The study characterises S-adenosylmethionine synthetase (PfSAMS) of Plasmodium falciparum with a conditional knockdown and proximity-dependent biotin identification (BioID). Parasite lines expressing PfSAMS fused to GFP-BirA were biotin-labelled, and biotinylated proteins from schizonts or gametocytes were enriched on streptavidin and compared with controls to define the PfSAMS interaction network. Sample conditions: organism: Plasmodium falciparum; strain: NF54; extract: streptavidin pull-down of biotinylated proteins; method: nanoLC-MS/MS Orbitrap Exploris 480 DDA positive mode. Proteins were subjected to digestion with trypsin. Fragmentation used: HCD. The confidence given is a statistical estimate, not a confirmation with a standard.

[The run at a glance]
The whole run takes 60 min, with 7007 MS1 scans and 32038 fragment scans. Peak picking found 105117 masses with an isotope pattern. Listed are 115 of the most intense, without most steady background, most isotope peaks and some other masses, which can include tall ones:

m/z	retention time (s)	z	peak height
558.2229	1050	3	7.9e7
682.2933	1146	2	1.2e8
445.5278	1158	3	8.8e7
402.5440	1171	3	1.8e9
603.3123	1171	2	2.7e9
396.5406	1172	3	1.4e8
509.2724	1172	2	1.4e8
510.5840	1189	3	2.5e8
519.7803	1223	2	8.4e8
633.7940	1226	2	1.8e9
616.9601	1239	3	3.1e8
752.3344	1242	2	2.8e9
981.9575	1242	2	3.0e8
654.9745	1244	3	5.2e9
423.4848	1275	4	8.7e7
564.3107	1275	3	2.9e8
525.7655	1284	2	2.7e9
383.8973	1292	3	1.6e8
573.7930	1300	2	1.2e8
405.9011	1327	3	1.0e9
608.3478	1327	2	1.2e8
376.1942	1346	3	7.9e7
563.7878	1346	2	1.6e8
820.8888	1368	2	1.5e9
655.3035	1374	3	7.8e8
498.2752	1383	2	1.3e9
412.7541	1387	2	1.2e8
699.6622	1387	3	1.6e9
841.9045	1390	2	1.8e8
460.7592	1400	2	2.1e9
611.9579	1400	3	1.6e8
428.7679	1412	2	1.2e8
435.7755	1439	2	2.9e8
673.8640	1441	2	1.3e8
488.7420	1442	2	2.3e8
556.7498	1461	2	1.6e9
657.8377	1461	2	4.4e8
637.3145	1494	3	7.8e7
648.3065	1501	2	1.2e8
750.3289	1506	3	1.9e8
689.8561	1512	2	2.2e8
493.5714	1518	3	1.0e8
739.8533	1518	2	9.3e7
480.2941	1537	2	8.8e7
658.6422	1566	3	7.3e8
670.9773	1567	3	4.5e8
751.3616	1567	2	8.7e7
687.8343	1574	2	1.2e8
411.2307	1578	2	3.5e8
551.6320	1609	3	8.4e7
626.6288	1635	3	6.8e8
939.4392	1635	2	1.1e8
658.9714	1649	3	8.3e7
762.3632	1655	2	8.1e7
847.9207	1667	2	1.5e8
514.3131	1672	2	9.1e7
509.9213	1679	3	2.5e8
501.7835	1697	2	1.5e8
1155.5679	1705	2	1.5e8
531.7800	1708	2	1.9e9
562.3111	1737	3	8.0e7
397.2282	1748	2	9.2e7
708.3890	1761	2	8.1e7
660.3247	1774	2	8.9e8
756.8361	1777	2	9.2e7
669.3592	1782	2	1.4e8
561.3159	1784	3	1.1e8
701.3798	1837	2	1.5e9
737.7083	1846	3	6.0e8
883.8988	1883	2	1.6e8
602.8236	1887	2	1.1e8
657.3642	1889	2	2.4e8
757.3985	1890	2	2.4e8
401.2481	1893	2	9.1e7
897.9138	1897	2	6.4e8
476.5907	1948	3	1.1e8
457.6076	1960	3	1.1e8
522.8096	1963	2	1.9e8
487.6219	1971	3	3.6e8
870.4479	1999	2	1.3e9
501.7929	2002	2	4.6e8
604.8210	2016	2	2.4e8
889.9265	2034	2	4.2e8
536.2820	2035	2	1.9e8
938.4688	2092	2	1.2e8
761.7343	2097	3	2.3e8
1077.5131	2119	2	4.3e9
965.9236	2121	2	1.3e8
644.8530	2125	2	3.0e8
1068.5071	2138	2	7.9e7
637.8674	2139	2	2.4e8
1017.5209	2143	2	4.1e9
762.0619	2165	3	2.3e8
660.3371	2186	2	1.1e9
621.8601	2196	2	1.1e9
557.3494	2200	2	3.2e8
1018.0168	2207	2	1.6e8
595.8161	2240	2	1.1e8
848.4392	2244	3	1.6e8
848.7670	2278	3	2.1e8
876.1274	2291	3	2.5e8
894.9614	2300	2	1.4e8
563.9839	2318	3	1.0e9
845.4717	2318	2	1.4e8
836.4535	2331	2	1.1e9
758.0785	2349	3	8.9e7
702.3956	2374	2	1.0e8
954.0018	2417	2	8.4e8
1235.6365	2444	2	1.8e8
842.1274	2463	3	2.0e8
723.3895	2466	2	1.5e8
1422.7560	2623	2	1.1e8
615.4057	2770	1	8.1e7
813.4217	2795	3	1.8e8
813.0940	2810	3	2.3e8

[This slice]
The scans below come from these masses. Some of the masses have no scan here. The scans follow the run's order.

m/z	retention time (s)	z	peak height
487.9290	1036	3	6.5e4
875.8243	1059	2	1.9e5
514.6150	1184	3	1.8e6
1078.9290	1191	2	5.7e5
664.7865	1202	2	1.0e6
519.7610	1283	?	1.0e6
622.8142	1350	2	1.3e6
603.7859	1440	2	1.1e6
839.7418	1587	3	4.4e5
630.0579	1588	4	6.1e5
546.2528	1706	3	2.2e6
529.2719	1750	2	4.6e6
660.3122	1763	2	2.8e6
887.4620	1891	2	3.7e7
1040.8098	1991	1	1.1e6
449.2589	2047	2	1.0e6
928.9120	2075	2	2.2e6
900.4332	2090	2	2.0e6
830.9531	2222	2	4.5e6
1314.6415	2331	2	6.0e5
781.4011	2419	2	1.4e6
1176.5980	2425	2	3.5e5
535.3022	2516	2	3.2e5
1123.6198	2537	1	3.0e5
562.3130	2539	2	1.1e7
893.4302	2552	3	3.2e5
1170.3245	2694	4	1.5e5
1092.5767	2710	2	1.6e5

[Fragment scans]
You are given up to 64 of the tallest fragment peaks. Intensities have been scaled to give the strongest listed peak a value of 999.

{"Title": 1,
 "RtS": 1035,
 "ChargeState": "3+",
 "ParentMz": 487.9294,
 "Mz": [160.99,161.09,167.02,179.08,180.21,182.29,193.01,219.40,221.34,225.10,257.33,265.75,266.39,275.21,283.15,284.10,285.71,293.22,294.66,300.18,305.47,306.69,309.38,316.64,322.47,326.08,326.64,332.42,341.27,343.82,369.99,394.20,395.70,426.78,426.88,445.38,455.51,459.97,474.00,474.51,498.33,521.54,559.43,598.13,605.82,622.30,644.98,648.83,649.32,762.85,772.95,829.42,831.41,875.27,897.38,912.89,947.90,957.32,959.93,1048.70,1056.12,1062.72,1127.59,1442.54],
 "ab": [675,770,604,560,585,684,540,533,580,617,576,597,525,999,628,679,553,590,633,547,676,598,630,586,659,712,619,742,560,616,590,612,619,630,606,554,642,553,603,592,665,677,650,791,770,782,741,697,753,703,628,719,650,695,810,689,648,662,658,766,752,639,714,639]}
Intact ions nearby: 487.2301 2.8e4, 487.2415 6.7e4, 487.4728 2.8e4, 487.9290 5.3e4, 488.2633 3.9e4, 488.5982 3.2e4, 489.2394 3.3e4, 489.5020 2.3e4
Labelled peaks: no assignments
Best hit: no peptide assigned

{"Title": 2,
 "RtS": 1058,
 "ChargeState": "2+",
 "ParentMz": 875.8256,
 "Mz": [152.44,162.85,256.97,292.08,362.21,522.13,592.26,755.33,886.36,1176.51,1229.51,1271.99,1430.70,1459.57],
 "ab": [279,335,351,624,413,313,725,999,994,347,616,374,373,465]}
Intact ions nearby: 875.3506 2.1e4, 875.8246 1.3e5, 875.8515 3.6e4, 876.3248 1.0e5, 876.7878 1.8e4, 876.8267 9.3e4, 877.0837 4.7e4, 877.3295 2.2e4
Labelled peaks:
y3+	362.21
y5+	592.26
y6+	755.33
y7+	886.36
y10+	1229.51
y12+	1459.57
b2+	292.08
b4+	522.13
Best hit: MC[+57.0215]DDTNQMYDDTNK
Confidence: fairly high

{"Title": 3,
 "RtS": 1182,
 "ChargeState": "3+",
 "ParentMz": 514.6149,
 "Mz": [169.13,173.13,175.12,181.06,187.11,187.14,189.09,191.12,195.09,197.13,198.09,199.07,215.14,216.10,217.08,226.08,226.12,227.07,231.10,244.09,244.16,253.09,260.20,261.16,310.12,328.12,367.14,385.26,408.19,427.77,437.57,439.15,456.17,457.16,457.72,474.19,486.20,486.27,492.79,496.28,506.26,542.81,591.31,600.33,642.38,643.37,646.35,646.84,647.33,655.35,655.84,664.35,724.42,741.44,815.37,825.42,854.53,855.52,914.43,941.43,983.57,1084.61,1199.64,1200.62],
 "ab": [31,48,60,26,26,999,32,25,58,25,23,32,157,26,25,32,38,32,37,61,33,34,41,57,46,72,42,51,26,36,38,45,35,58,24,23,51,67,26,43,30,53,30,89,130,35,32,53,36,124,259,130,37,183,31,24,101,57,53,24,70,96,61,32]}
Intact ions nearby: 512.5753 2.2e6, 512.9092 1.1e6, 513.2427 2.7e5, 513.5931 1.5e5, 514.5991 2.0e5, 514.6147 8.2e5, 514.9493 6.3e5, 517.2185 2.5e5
Labelled peaks:
y2+	261.16
y4+	486.27
y5+	642.38
y6+	741.44
y7+	854.53
y7++	427.77
y8+	983.57
y9+	1084.61
y9++	542.81
y10+	1199.64
y10++	600.33
y11++	664.35
b2+	215.14
y6-NH3+	724.42
y11-H2O++	655.35
y11-NH3++	655.84
b2-H2O+	197.13
a2+	187.14
int(DT-CO)	189.09
int(DT-H2O)	199.07
int(QD-CO)	216.10
int(DT)	217.08
int(PQ)	226.12
int(TE)	231.10
int(QD)	244.09
int(QDTE)	474.19
Best hit: TLQDTEIVRPQNK
Confidence: high

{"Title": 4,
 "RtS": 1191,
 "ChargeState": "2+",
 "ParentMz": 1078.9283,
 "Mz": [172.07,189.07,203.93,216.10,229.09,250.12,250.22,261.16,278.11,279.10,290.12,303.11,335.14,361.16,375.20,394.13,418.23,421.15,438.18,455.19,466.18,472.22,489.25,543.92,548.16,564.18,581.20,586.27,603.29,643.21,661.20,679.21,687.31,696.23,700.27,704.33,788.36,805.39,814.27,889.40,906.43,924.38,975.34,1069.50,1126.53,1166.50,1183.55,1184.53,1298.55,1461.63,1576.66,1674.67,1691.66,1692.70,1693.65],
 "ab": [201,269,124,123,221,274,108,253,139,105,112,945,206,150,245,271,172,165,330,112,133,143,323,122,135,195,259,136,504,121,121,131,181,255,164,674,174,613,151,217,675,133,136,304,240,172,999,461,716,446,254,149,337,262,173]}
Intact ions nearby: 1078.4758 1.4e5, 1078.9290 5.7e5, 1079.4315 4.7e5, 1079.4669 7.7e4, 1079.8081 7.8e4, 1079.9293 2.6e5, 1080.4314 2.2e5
Labelled peaks:
y2+	261.16
y3+	375.20
y4+	489.25
y5+	603.29
y6+	704.33
y7+	805.39
y8+	906.43
y9+	1069.50
y10+	1126.53
y11+	1183.55
y12+	1298.55
y13+	1461.63
y14+	1576.66
y15+	1691.66
b2+	189.07
b3+	303.11
b4+	466.18
b5+	581.20
b6+	696.23
y4-NH3+	472.22
y5-NH3+	586.27
y6-NH3+	687.31
y7-NH3+	788.36
y8-NH3+	889.40
y11-NH3+	1166.50
y15-NH3+	1674.67
b5-NH3+	564.18
b6-NH3+	679.21
a4+	438.18
int(GN)	172.07
int(TN)	216.10
int(NN)	229.09
int(NY-CO)	250.12
int(NY)	278.11
int(YD)	279.10
int(GNY)	335.14
int(YDD)	394.13
Best hit: MGNYDDYDGGYTTTNNNNK
Confidence: high

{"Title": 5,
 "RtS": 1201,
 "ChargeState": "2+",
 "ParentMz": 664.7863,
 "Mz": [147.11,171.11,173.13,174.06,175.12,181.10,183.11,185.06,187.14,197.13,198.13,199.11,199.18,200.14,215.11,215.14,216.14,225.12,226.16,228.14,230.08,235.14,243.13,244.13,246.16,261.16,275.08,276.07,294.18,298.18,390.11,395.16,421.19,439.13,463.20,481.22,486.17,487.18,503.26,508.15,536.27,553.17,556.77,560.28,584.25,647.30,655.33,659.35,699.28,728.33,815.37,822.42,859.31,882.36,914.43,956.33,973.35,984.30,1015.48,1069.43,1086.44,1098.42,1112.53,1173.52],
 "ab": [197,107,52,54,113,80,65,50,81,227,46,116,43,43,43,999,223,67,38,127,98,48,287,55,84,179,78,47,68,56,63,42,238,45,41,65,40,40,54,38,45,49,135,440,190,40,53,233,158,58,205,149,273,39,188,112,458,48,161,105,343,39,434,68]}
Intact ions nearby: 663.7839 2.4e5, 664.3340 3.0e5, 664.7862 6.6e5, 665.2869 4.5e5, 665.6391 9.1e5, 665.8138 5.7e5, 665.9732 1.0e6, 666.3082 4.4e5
Labelled peaks:
y1+	147.11
y2+	261.16
y3+	421.19
y4+	584.25
y5+	699.28
y6+	859.31
y7+	973.35
y7++	487.18
y8+	1086.44
b2+	243.13
y7-NH3+	956.33
b2-H2O+	225.12
a2+	215.14
int(LN)	228.14
int(NC[+57.0215])	275.08
int(C[+57.0215]D)	276.07
int(NC[+57.0215]D)	390.11
int(NC[+57.0215]DY)	553.17
Best hit: EILNC[+57.0215]DYC[+57.0215]NK
Confidence: high

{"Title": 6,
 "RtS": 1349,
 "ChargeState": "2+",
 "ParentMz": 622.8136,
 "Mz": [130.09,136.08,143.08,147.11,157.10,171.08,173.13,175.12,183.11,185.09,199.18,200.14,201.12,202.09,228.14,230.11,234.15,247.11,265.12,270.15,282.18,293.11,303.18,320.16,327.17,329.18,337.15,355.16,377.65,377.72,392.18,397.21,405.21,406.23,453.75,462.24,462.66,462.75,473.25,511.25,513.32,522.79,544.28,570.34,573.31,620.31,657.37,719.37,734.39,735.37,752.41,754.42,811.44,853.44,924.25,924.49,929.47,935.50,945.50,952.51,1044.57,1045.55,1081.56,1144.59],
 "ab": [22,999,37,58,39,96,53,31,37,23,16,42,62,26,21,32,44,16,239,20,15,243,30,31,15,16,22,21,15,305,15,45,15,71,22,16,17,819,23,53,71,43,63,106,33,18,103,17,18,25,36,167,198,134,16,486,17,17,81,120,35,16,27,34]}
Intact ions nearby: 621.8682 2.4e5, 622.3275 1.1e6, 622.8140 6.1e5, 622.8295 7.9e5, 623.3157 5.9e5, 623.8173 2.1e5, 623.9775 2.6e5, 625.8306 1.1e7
Labelled peaks:
y1+	147.11
y2+	234.15
y3+	397.21
y4+	511.25
y6+	752.41
y7+	853.44
y8+	952.51
y9+	1081.56
b2+	293.11
b3+	392.18
b6+	734.39
y1-NH3+	130.09
y6-NH3+	735.37
a2+	265.12
int(VTQ)	329.18
immonium Y	136.08
Best hit: YEVTQLNYSK
Confidence: high

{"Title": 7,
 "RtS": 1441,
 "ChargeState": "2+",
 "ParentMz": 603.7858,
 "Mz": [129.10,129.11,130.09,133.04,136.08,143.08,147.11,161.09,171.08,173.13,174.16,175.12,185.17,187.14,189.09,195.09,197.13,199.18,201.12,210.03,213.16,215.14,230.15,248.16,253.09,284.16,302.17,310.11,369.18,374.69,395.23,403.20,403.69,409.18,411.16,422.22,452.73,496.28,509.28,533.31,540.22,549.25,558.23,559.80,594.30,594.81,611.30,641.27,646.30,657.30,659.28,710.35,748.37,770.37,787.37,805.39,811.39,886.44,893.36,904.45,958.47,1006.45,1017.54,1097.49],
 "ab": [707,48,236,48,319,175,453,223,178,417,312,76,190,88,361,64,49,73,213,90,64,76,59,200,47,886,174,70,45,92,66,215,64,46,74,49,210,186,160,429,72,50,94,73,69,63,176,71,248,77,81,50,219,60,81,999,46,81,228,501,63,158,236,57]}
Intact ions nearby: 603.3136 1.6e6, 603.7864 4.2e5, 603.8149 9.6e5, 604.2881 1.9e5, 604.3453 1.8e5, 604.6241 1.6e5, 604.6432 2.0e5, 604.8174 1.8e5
Labelled peaks:
y1+	175.12
y4+	549.25
y5+	646.30
y7+	893.36
y8+	1006.45
b2+	201.12
a2+	173.13
immonium R	129.11
immonium C(cam)	133.04
Best hit: SILSC[+57.0215]PMENR
Confidence: fairly high

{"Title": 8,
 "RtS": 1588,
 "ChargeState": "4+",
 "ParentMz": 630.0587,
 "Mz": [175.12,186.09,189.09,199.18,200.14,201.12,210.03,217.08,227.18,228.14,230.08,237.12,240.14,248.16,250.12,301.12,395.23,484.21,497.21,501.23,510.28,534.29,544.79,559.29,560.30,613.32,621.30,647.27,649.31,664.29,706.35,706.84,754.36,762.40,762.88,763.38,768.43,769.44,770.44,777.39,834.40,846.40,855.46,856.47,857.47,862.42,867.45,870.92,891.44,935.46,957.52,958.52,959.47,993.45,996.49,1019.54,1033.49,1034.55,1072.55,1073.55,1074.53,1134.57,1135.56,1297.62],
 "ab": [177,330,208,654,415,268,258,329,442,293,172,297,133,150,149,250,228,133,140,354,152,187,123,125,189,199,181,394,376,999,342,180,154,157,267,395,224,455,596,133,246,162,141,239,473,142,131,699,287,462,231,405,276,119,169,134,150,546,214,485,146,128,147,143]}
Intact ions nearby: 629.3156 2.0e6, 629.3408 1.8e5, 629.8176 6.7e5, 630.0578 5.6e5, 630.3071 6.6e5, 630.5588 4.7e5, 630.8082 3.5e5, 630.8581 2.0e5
Labelled peaks:
y5+	534.29
y6+	649.31
y7+	762.40
y8+	891.44
y9+	1019.54
y9++	510.28
y10+	1134.57
y11+	1297.62
y12++	706.35
y13++	762.88
y15++	870.92
b4+	501.23
b5+	664.29
b6+	777.39
b8+	993.45
y13-NH3++	754.36
y15-NH3++	862.42
b2-H2O+	240.14
b4-NH3+	484.21
b5-NH3+	647.27
b7-H2O+	846.40
y13++ M+1	763.38
y10+ M+1	1135.56
Best hit: KEENYISELNYDKELDNSSVK
Confidence: high

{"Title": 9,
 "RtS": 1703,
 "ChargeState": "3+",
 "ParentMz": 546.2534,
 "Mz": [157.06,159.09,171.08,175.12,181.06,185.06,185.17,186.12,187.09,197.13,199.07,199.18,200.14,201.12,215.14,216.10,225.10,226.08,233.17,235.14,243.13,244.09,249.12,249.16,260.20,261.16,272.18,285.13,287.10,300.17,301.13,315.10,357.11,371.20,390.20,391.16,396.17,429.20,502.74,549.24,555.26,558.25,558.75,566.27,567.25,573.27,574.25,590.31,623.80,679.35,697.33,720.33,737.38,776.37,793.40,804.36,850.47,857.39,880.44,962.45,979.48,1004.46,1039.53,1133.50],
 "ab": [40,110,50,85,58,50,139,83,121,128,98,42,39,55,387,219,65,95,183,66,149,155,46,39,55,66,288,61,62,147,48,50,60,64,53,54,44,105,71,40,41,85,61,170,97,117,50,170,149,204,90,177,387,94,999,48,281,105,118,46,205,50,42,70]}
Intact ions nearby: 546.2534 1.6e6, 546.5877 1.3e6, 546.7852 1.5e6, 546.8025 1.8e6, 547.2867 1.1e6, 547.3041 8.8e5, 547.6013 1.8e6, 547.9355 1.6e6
Labelled peaks:
y3+	371.20
y5+	573.27
y6+	720.33
y7+	857.39
y7++	429.20
y8+	1004.46
y8++	502.74
y9+	1133.50
y9++	567.25
y10++	623.80
y11++	697.33
b2+	244.09
b3+	391.16
y5-H2O+	555.26
y9-H2O++	558.25
b2-H2O+	226.08
a2+	216.10
int(EFI)	390.20
Best hit: NEFIEFHFSDSHK
Confidence: high
Probably mixed in: LWNLNNYR, charge 2, m/z 546.79; its peaks: y1+ 175.12, b2+ 300.17, y4+ 566.27, y5+ 679.35, y6+ 793.40, y7+ 979.48

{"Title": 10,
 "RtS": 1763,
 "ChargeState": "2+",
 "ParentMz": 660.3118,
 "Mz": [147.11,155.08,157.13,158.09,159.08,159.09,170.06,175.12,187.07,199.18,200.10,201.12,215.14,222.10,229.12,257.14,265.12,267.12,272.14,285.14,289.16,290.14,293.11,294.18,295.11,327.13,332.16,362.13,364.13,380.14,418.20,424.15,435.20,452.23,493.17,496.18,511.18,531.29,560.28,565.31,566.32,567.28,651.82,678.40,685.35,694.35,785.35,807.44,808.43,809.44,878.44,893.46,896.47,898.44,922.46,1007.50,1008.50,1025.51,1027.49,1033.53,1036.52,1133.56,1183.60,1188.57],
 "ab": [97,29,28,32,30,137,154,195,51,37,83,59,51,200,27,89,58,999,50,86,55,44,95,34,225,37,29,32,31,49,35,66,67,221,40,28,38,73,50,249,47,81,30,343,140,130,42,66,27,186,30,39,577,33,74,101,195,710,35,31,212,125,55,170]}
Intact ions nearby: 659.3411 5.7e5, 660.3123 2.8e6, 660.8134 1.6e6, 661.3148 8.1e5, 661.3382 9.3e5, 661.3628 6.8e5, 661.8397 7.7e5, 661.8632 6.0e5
Labelled peaks:
y1+	175.12
y2+	289.16
y3+	452.23
y4+	565.31
y5+	678.40
y6+	809.44
y7+	896.47
y8+	1025.51
y9+	1188.57
b2+	295.11
b3+	424.15
b4+	511.18
y1-NH3+	158.09
y2-NH3+	272.14
y3-NH3+	435.20
y8-H2O+	1007.50
b4-H2O+	493.17
a2+	267.12
int(YE-CO)	265.12
int(YE)	293.11
int(SML)	332.16
int(YES-H2O)	362.13
int(YES)	380.14
Best hit: MYESMLIYNR
Confidence: high
Probably mixed in: WPNDLYLQDR, charge 2, m/z 660.32; its peaks: y2+ 290.14, y4+ 531.29, y5+ 694.35, y6+ 807.44, y7+ 922.46, y9+ 1133.56

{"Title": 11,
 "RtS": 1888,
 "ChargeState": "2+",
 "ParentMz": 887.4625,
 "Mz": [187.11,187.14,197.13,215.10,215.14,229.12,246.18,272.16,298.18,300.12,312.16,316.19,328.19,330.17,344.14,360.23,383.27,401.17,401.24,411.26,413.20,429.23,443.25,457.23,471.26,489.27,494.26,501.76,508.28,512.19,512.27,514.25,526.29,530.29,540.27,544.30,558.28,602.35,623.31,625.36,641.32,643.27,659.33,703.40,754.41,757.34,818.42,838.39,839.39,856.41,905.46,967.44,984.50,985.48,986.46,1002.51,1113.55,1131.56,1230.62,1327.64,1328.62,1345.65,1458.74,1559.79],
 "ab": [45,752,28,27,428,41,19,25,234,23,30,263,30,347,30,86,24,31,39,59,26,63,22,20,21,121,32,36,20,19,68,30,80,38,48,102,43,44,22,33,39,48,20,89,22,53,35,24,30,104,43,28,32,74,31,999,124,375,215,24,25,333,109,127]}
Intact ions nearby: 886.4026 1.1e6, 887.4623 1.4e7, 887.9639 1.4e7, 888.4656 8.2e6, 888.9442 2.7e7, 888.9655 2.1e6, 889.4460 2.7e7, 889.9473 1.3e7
Labelled peaks:
y2+	246.18
y3+	360.23
y4+	489.27
y5+	602.35
y6+	703.40
y7+	818.42
y8+	905.46
y9+	1002.51
y9++	501.76
y10+	1131.56
y11+	1230.62
y12+	1345.65
y13+	1458.74
y14+	1559.79
b2+	215.14
b3+	316.19
b5+	544.30
y4-H2O+	471.26
y9-H2O+	984.50
y9-NH3+	985.48
y10-H2O+	1113.55
y12-H2O+	1327.64
y12-NH3+	1328.62
b2-H2O+	197.13
b3-H2O+	298.18
b4-H2O+	411.26
b5-H2O+	526.29
b6-H2O+	625.36
a2+	187.14
int(DV-CO)	187.11
int(DV)	215.10
int(LD)	229.12
int(PSD)	300.12
int(TLD-H2O)	312.16
int(LDV)	328.19
int(TLD)	330.17
int(DVE)	344.14
int(PSDT)	401.17
int(VEPS)	413.20
int(ITLD)	443.25
int(LDVE)	457.23
int(PSDTI)	514.25
Best hit: TITLDVEPSDTIENVK
Confidence: high

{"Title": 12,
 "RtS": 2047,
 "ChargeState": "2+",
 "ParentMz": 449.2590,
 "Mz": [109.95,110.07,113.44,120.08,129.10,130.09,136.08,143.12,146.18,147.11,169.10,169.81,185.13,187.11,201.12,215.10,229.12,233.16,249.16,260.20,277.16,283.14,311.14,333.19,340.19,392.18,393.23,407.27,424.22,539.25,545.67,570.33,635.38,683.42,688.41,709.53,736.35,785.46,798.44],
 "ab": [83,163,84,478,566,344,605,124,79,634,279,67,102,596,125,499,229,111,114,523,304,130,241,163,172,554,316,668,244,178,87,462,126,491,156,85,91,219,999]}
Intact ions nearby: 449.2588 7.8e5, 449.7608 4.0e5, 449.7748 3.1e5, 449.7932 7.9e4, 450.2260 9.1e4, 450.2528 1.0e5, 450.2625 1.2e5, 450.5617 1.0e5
Labelled peaks:
y1+	147.11
y2+	260.20
y3+	407.27
y4+	570.33
y5+	683.42
y6+	798.44
b2+	215.10
y1-H2O+	129.10
y1-NH3+	130.09
y4-NH3++	277.16
a2+	187.11
int(DL-CO)	201.12
int(DL)	229.12
int(YF-CO)	283.14
int(YF)	311.14
int(DLY)	392.18
int(LYF)	424.22
int(DLYF)	539.25
immonium F	120.08
immonium Y	136.08
Best hit: VDLYFLK
Confidence: high

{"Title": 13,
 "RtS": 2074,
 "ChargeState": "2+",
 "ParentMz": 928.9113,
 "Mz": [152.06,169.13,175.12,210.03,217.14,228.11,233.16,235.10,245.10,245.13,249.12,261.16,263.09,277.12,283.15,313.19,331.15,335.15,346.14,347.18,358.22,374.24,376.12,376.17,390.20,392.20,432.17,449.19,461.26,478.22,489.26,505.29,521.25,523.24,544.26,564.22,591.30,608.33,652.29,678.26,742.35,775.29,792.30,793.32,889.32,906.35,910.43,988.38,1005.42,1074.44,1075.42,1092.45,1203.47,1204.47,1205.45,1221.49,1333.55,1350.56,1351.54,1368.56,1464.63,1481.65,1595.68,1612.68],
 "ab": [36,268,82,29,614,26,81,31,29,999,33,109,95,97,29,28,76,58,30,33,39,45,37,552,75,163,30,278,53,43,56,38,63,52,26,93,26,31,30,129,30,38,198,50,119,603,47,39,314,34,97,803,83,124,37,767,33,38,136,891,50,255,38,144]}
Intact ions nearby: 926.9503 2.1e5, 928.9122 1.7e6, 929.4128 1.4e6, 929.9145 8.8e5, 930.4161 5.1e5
Labelled peaks:
y1+	175.12
y2+	335.15
y3+	449.19
y4+	564.22
y5+	678.26
y6+	792.30
y7+	906.35
y8+	1005.42
y9+	1092.45
y10+	1221.49
y11+	1368.56
y12+	1481.65
y13+	1612.68
b2+	245.13
b3+	376.17
b4+	489.26
y3-NH3+	432.17
y7-NH3+	889.32
y9-H2O+	1074.44
y9-NH3+	1075.42
y10-H2O+	1203.47
y10-NH3+	1204.47
y11-H2O+	1350.56
y11-NH3+	1351.54
y12-NH3+	1464.63
a2+	217.14
a4+	461.26
int(LF-CO)	233.16
int(MM-CO)	235.10
int(FE-CO)	249.12
int(LF)	261.16
int(MM)	263.09
int(FE)	277.12
int(LFE)	390.20
int(MLF)	392.20
int(MLFE)	521.25
int(MMLF)	523.24
Best hit: LMMLFESVNNNDNC[+57.0215]R
Confidence: high

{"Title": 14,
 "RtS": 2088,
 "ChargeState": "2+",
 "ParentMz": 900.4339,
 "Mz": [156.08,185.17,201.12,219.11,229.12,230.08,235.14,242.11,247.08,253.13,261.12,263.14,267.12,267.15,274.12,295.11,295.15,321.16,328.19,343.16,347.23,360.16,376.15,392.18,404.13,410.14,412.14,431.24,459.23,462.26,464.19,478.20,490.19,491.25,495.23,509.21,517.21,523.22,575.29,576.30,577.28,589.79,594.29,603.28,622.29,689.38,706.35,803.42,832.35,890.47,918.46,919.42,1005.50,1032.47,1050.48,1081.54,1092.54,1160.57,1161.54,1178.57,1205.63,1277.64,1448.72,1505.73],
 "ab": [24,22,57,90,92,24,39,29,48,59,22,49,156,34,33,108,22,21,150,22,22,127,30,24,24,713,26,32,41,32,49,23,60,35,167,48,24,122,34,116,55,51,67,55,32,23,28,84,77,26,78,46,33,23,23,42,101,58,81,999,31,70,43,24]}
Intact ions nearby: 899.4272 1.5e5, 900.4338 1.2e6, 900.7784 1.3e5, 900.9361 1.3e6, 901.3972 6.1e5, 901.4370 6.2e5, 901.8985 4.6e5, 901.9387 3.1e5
Labelled peaks:
y3+	347.23
y4+	462.26
y5+	576.30
y6+	689.38
y7+	803.42
y8+	918.46
y10+	1178.57
y10++	589.79
y11+	1277.64
y13+	1505.73
b2+	295.11
b3+	410.14
b4+	523.22
b5+	622.29
y10-H2O+	1160.57
y10-NH3+	1161.54
a2+	267.12
a4+	495.23
a5+	594.29
int(SL)	201.12
int(DL)	229.12
int(DN)	230.08
int(MD)	247.08
int(PY)	261.12
int(DLV)	328.19
int(DNI)	343.16
int(MDL)	360.16
int(PYD)	376.15
int(MDLV)	459.23
int(PYDN)	490.19
int(PYDNI)	603.28
Best hit: YMDLVPYDNINDSLK
Confidence: high

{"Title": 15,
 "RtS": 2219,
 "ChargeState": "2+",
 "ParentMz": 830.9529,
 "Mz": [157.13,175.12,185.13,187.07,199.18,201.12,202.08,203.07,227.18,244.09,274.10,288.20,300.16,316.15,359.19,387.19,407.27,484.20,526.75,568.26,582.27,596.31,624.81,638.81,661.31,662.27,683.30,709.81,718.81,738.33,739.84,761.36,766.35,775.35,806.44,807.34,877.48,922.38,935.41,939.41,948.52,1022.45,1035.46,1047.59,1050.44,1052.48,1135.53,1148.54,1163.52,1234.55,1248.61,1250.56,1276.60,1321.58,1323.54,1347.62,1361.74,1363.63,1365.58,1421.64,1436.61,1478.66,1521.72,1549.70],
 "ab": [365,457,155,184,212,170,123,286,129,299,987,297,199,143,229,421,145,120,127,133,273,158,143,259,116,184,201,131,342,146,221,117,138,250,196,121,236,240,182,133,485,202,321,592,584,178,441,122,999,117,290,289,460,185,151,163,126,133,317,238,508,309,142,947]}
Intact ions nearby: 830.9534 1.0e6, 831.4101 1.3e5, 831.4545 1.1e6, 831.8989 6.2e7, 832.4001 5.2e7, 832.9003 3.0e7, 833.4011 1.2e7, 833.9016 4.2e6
Labelled peaks:
y3+	407.27
y7+	806.44
y8+	877.48
y9+	948.52
y10+	1047.59
y13+	1361.74
b2+	187.07
b3+	300.16
b4+	387.19
b5-NH3+	484.20
b6-H2O+	596.31
a4+	359.19
Best hit: EGISNIVAAGNEVFLK
Confidence: high

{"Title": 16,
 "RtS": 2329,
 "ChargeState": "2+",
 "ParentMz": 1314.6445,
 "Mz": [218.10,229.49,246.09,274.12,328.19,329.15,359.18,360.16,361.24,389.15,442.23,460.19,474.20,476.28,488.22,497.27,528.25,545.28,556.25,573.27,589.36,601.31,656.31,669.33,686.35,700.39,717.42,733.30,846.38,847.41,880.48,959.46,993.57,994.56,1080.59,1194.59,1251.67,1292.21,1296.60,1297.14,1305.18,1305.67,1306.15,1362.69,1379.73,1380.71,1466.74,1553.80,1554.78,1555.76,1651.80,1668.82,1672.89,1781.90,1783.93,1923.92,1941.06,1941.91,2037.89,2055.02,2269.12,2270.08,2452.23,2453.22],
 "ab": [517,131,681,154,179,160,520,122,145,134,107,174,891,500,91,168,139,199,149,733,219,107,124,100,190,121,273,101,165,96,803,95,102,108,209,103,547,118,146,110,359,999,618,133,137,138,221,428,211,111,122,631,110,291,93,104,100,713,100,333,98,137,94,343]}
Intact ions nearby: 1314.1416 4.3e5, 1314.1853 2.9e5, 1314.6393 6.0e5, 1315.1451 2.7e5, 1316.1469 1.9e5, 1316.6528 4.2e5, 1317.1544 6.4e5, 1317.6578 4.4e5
Labelled peaks:
y3+	361.24
y4+	476.28
y5+	589.36
y6+	717.42
y7+	880.48
y8+	993.57
y9+	1080.59
y11+	1251.67
y12+	1379.73
y13+	1466.74
y14+	1553.80
y15+	1668.82
y16+	1781.90
y17+	1941.91
y18+	2055.02
y20+	2269.12
b2+	246.09
b3+	359.18
b4+	474.20
b5+	573.27
b6+	686.35
b7+	846.38
b8+	959.46
y6-NH3+	700.39
y12-NH3+	1362.69
y15-NH3+	1651.80
y17-H2O+	1923.92
b5-NH3+	556.25
b6-NH3+	669.33
a2+	218.10
a5+	545.28
int(IC[+57.0215])	274.12
int(IDV)	328.19
int(MID)	360.16
int(C[+57.0215]ID)	389.15
int(DVIC[+57.0215])	488.22
Best hit: NMIDVIC[+57.0215]IDSSQGNSIYQIDTIK picked at isotope +1
Confidence: high

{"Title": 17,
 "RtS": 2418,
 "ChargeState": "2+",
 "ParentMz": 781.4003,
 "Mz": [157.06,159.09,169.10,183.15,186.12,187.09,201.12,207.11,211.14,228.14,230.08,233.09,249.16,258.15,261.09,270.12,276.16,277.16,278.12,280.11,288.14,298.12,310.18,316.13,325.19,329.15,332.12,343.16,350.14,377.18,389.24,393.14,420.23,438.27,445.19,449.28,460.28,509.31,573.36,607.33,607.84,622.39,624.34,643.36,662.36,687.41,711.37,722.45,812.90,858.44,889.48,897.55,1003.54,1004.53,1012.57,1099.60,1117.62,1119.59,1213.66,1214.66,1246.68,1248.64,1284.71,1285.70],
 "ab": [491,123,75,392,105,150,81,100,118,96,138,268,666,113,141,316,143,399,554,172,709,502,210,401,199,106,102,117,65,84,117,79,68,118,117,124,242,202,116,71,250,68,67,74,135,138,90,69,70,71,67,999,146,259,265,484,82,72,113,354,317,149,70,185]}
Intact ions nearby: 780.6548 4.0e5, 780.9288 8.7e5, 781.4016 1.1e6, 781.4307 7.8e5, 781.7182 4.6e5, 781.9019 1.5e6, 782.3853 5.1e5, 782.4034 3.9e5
Labelled peaks:
y2+	276.16
y3+	389.24
y4+	460.28
y5+	573.36
y6+	687.41
y8+	897.55
y8++	449.28
y9+	1012.57
y10+	1099.60
y11+	1246.68
b2+	316.13
y2-H2O+	258.15
b2-H2O+	298.12
b3-H2O+	445.19
a2+	288.14
int(PLN)	325.19
int(FSD-H2O)	332.12
int(FSD)	350.14
int(PLNL)	438.27
int(PLNLA)	509.31
int(PLNLAI)	622.39
immonium W	159.09
Best hit: EWFSDPLNLAIEK
Confidence: high

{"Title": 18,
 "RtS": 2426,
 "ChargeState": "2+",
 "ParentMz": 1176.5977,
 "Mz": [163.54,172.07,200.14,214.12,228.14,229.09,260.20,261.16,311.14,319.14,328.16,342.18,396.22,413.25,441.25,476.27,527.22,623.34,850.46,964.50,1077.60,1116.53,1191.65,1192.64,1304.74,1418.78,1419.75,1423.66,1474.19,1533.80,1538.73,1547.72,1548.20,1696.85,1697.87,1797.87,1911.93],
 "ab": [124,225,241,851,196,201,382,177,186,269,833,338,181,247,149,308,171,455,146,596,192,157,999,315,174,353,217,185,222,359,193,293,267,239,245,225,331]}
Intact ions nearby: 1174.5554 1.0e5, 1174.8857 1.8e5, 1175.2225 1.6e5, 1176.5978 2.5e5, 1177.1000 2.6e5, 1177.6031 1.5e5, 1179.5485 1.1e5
Labelled peaks:
y2+	260.20
y4+	476.27
y5+	623.34
y7+	850.46
y8+	964.50
y9+	1077.60
y10+	1191.65
y11+	1304.74
y12+	1418.78
y13+	1533.80
y14+	1696.85
y15+	1797.87
y16+	1911.93
b2+	214.12
b3+	328.16
b4+	441.25
b3-NH3+	311.14
a4+	413.25
int(NI-CO)	200.14
int(NI)	228.14
int(NN)	229.09
int(IF)	261.16
int(NNI)	342.18
Best hit: VNNINTYDNININNIFTDIK
Confidence: high

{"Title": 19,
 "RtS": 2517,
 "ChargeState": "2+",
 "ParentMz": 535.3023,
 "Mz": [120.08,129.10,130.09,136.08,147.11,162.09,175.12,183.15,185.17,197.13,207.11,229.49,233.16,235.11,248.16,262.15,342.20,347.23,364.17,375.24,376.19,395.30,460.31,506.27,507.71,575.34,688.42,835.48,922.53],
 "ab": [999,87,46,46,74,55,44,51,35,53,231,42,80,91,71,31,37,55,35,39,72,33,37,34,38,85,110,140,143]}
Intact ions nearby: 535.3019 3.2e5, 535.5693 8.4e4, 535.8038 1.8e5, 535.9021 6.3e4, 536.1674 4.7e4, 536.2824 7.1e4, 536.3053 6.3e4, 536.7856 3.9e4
Labelled peaks:
y1+	147.11
y2+	248.16
y3+	347.23
y4+	460.31
y5+	575.34
y6+	688.42
y7+	835.48
y8+	922.53
b2+	235.11
y1-H2O+	129.10
y1-NH3+	130.09
b3-H2O+	364.17
a2+	207.11
int(LDL)	342.20
int(FLD)	376.19
immonium F	120.08
Best hit: FSFLDLVTK
Confidence: high

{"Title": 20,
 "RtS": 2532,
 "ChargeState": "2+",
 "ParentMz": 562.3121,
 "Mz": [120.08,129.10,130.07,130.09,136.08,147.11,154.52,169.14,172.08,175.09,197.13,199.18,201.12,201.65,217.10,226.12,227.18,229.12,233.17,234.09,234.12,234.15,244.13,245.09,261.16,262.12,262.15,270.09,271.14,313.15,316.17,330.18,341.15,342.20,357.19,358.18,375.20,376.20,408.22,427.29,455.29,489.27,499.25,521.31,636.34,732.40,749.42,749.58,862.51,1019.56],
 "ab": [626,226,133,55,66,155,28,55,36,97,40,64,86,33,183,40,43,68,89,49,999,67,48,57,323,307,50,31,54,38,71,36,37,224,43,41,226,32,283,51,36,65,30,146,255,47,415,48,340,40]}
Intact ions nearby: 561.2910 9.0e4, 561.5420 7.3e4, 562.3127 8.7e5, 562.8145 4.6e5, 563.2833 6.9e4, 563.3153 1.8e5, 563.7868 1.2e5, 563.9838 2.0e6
Labelled peaks:
y1+	147.11
y2+	261.16
y3+	408.22
y4+	521.31
y5+	636.34
y6+	749.42
y7+	862.51
b2+	262.12
b3+	375.20
y1-H2O+	129.10
y1-NH3+	130.09
y2-NH3+	244.13
y6-NH3+	732.40
b2-NH3+	245.09
b3-H2O+	357.19
b3-NH3+	358.18
a2+	234.12
int(LL-CO)	199.18
int(LD-CO)	201.12
int(LL)	227.18
int(LD)	229.12
int(LLD)	342.20
int(LLDI)	455.29
int(FLLD)	489.27
immonium F	120.08
Best hit: NFLLDIFNK
Confidence: high

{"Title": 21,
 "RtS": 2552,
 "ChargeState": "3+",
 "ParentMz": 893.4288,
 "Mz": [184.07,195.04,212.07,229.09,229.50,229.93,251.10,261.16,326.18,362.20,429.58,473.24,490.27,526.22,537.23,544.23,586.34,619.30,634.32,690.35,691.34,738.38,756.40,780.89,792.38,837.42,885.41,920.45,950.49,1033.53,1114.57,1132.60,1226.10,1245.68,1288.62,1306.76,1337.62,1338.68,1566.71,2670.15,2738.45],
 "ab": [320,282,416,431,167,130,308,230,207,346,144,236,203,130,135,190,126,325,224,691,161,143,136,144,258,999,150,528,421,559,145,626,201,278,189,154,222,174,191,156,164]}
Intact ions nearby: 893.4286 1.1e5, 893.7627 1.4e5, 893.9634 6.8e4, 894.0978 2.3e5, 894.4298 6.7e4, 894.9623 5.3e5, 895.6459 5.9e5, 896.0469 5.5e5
Labelled peaks:
y2+	261.16
y3+	362.20
y4+	490.27
y5+	619.30
y6+	690.35
y7+	837.42
y8+	950.49
b2+	229.09
y4-NH3+	473.24
b2-NH3+	212.07
b5-NH3+	537.23
int(PLD)	326.18
Best hit: NNPLDFLKDTEYDYLFAEQTNK
Confidence: fairly high

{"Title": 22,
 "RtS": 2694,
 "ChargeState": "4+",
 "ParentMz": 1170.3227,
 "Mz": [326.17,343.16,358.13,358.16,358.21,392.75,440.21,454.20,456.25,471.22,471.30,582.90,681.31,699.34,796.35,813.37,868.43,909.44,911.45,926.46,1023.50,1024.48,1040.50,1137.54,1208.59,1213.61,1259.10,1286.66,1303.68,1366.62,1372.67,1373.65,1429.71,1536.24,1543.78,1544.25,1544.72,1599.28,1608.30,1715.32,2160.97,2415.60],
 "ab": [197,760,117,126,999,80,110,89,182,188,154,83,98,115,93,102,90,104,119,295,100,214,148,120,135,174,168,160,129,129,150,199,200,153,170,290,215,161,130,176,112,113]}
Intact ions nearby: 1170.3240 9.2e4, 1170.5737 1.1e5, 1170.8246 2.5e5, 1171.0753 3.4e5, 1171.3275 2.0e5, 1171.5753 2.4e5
Labelled peaks:
y3+	358.21
y4+	471.30
y11+	1286.66
y17++	1024.48
y21++	1259.10
y23++	1372.67
y31+++	1213.61
b3+	343.16
b4+	456.25
b6+	699.34
b7+	813.37
b8+	926.46
b9+	1040.50
b10+	1137.54
y27-NH3++	1599.28
b6-H2O+	681.31
b7-NH3+	796.35
b8-NH3+	909.44
b9-NH3+	1023.50
int(PLD)	326.17
int(NPLD)	440.21
int(INEN)	471.22
Best hit: NDIINENINPLDVQNDININEIIEEMKEDSHSYNNIIPNK
Confidence: fairly high

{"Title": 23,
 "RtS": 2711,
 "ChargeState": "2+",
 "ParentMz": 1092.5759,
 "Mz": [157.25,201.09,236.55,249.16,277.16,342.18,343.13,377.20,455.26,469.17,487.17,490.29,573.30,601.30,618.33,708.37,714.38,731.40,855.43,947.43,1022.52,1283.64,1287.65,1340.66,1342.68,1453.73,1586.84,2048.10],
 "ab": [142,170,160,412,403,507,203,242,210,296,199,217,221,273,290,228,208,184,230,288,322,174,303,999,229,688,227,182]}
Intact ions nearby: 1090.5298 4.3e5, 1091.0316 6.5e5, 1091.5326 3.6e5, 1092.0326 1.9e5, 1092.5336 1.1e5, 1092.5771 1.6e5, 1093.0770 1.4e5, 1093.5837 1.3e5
Labelled peaks:
y3+	377.20
y4+	490.29
y6+	708.37
y9+	1022.52
y11+	1283.64
y12+	1340.66
y13+	1453.73
b2+	277.16
b5+	618.33
b6+	731.40
b5-NH3+	601.30
b6-NH3+	714.38
a2+	249.16
int(LNN)	342.18
int(LNNI)	455.26
Best hit: IYLNNIIGNFSNLSMITEK
Confidence: high

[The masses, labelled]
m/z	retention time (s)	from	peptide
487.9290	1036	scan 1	not assigned
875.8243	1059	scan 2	MC[+57.0215]DDTNQMYDDTNK
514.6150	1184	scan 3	TLQDTEIVRPQNK
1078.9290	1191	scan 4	MGNYDDYDGGYTTTNNNNK
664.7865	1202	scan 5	EILNC[+57.0215]DYC[+57.0215]NK
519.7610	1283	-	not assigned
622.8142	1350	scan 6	YEVTQLNYSK
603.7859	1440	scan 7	SILSC[+57.0215]PMENR
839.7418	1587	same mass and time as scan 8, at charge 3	KEENYISELNYDKELDNSSVK
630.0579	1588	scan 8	KEENYISELNYDKELDNSSVK
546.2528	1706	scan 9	NEFIEFHFSDSHK
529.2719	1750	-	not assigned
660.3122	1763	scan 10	MYESMLIYNR
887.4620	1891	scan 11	TITLDVEPSDTIENVK
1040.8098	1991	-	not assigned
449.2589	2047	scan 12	VDLYFLK
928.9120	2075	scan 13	LMMLFESVNNNDNC[+57.0215]R
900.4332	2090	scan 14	YMDLVPYDNINDSLK
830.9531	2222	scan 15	EGISNIVAAGNEVFLK
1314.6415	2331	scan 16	NMIDVIC[+57.0215]IDSSQGNSIYQIDTIK picked at isotope +1
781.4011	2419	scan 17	EWFSDPLNLAIEK
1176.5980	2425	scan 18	VNNINTYDNININNIFTDIK
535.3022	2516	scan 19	FSFLDLVTK
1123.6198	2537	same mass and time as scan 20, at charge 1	NFLLDIFNK
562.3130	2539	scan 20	NFLLDIFNK
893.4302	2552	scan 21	NNPLDFLKDTEYDYLFAEQTNK
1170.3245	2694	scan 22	NDIINENINPLDVQNDININEIIEEMKEDSHSYNNIIPNK
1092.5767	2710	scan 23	IYLNNIIGNFSNLSMITEK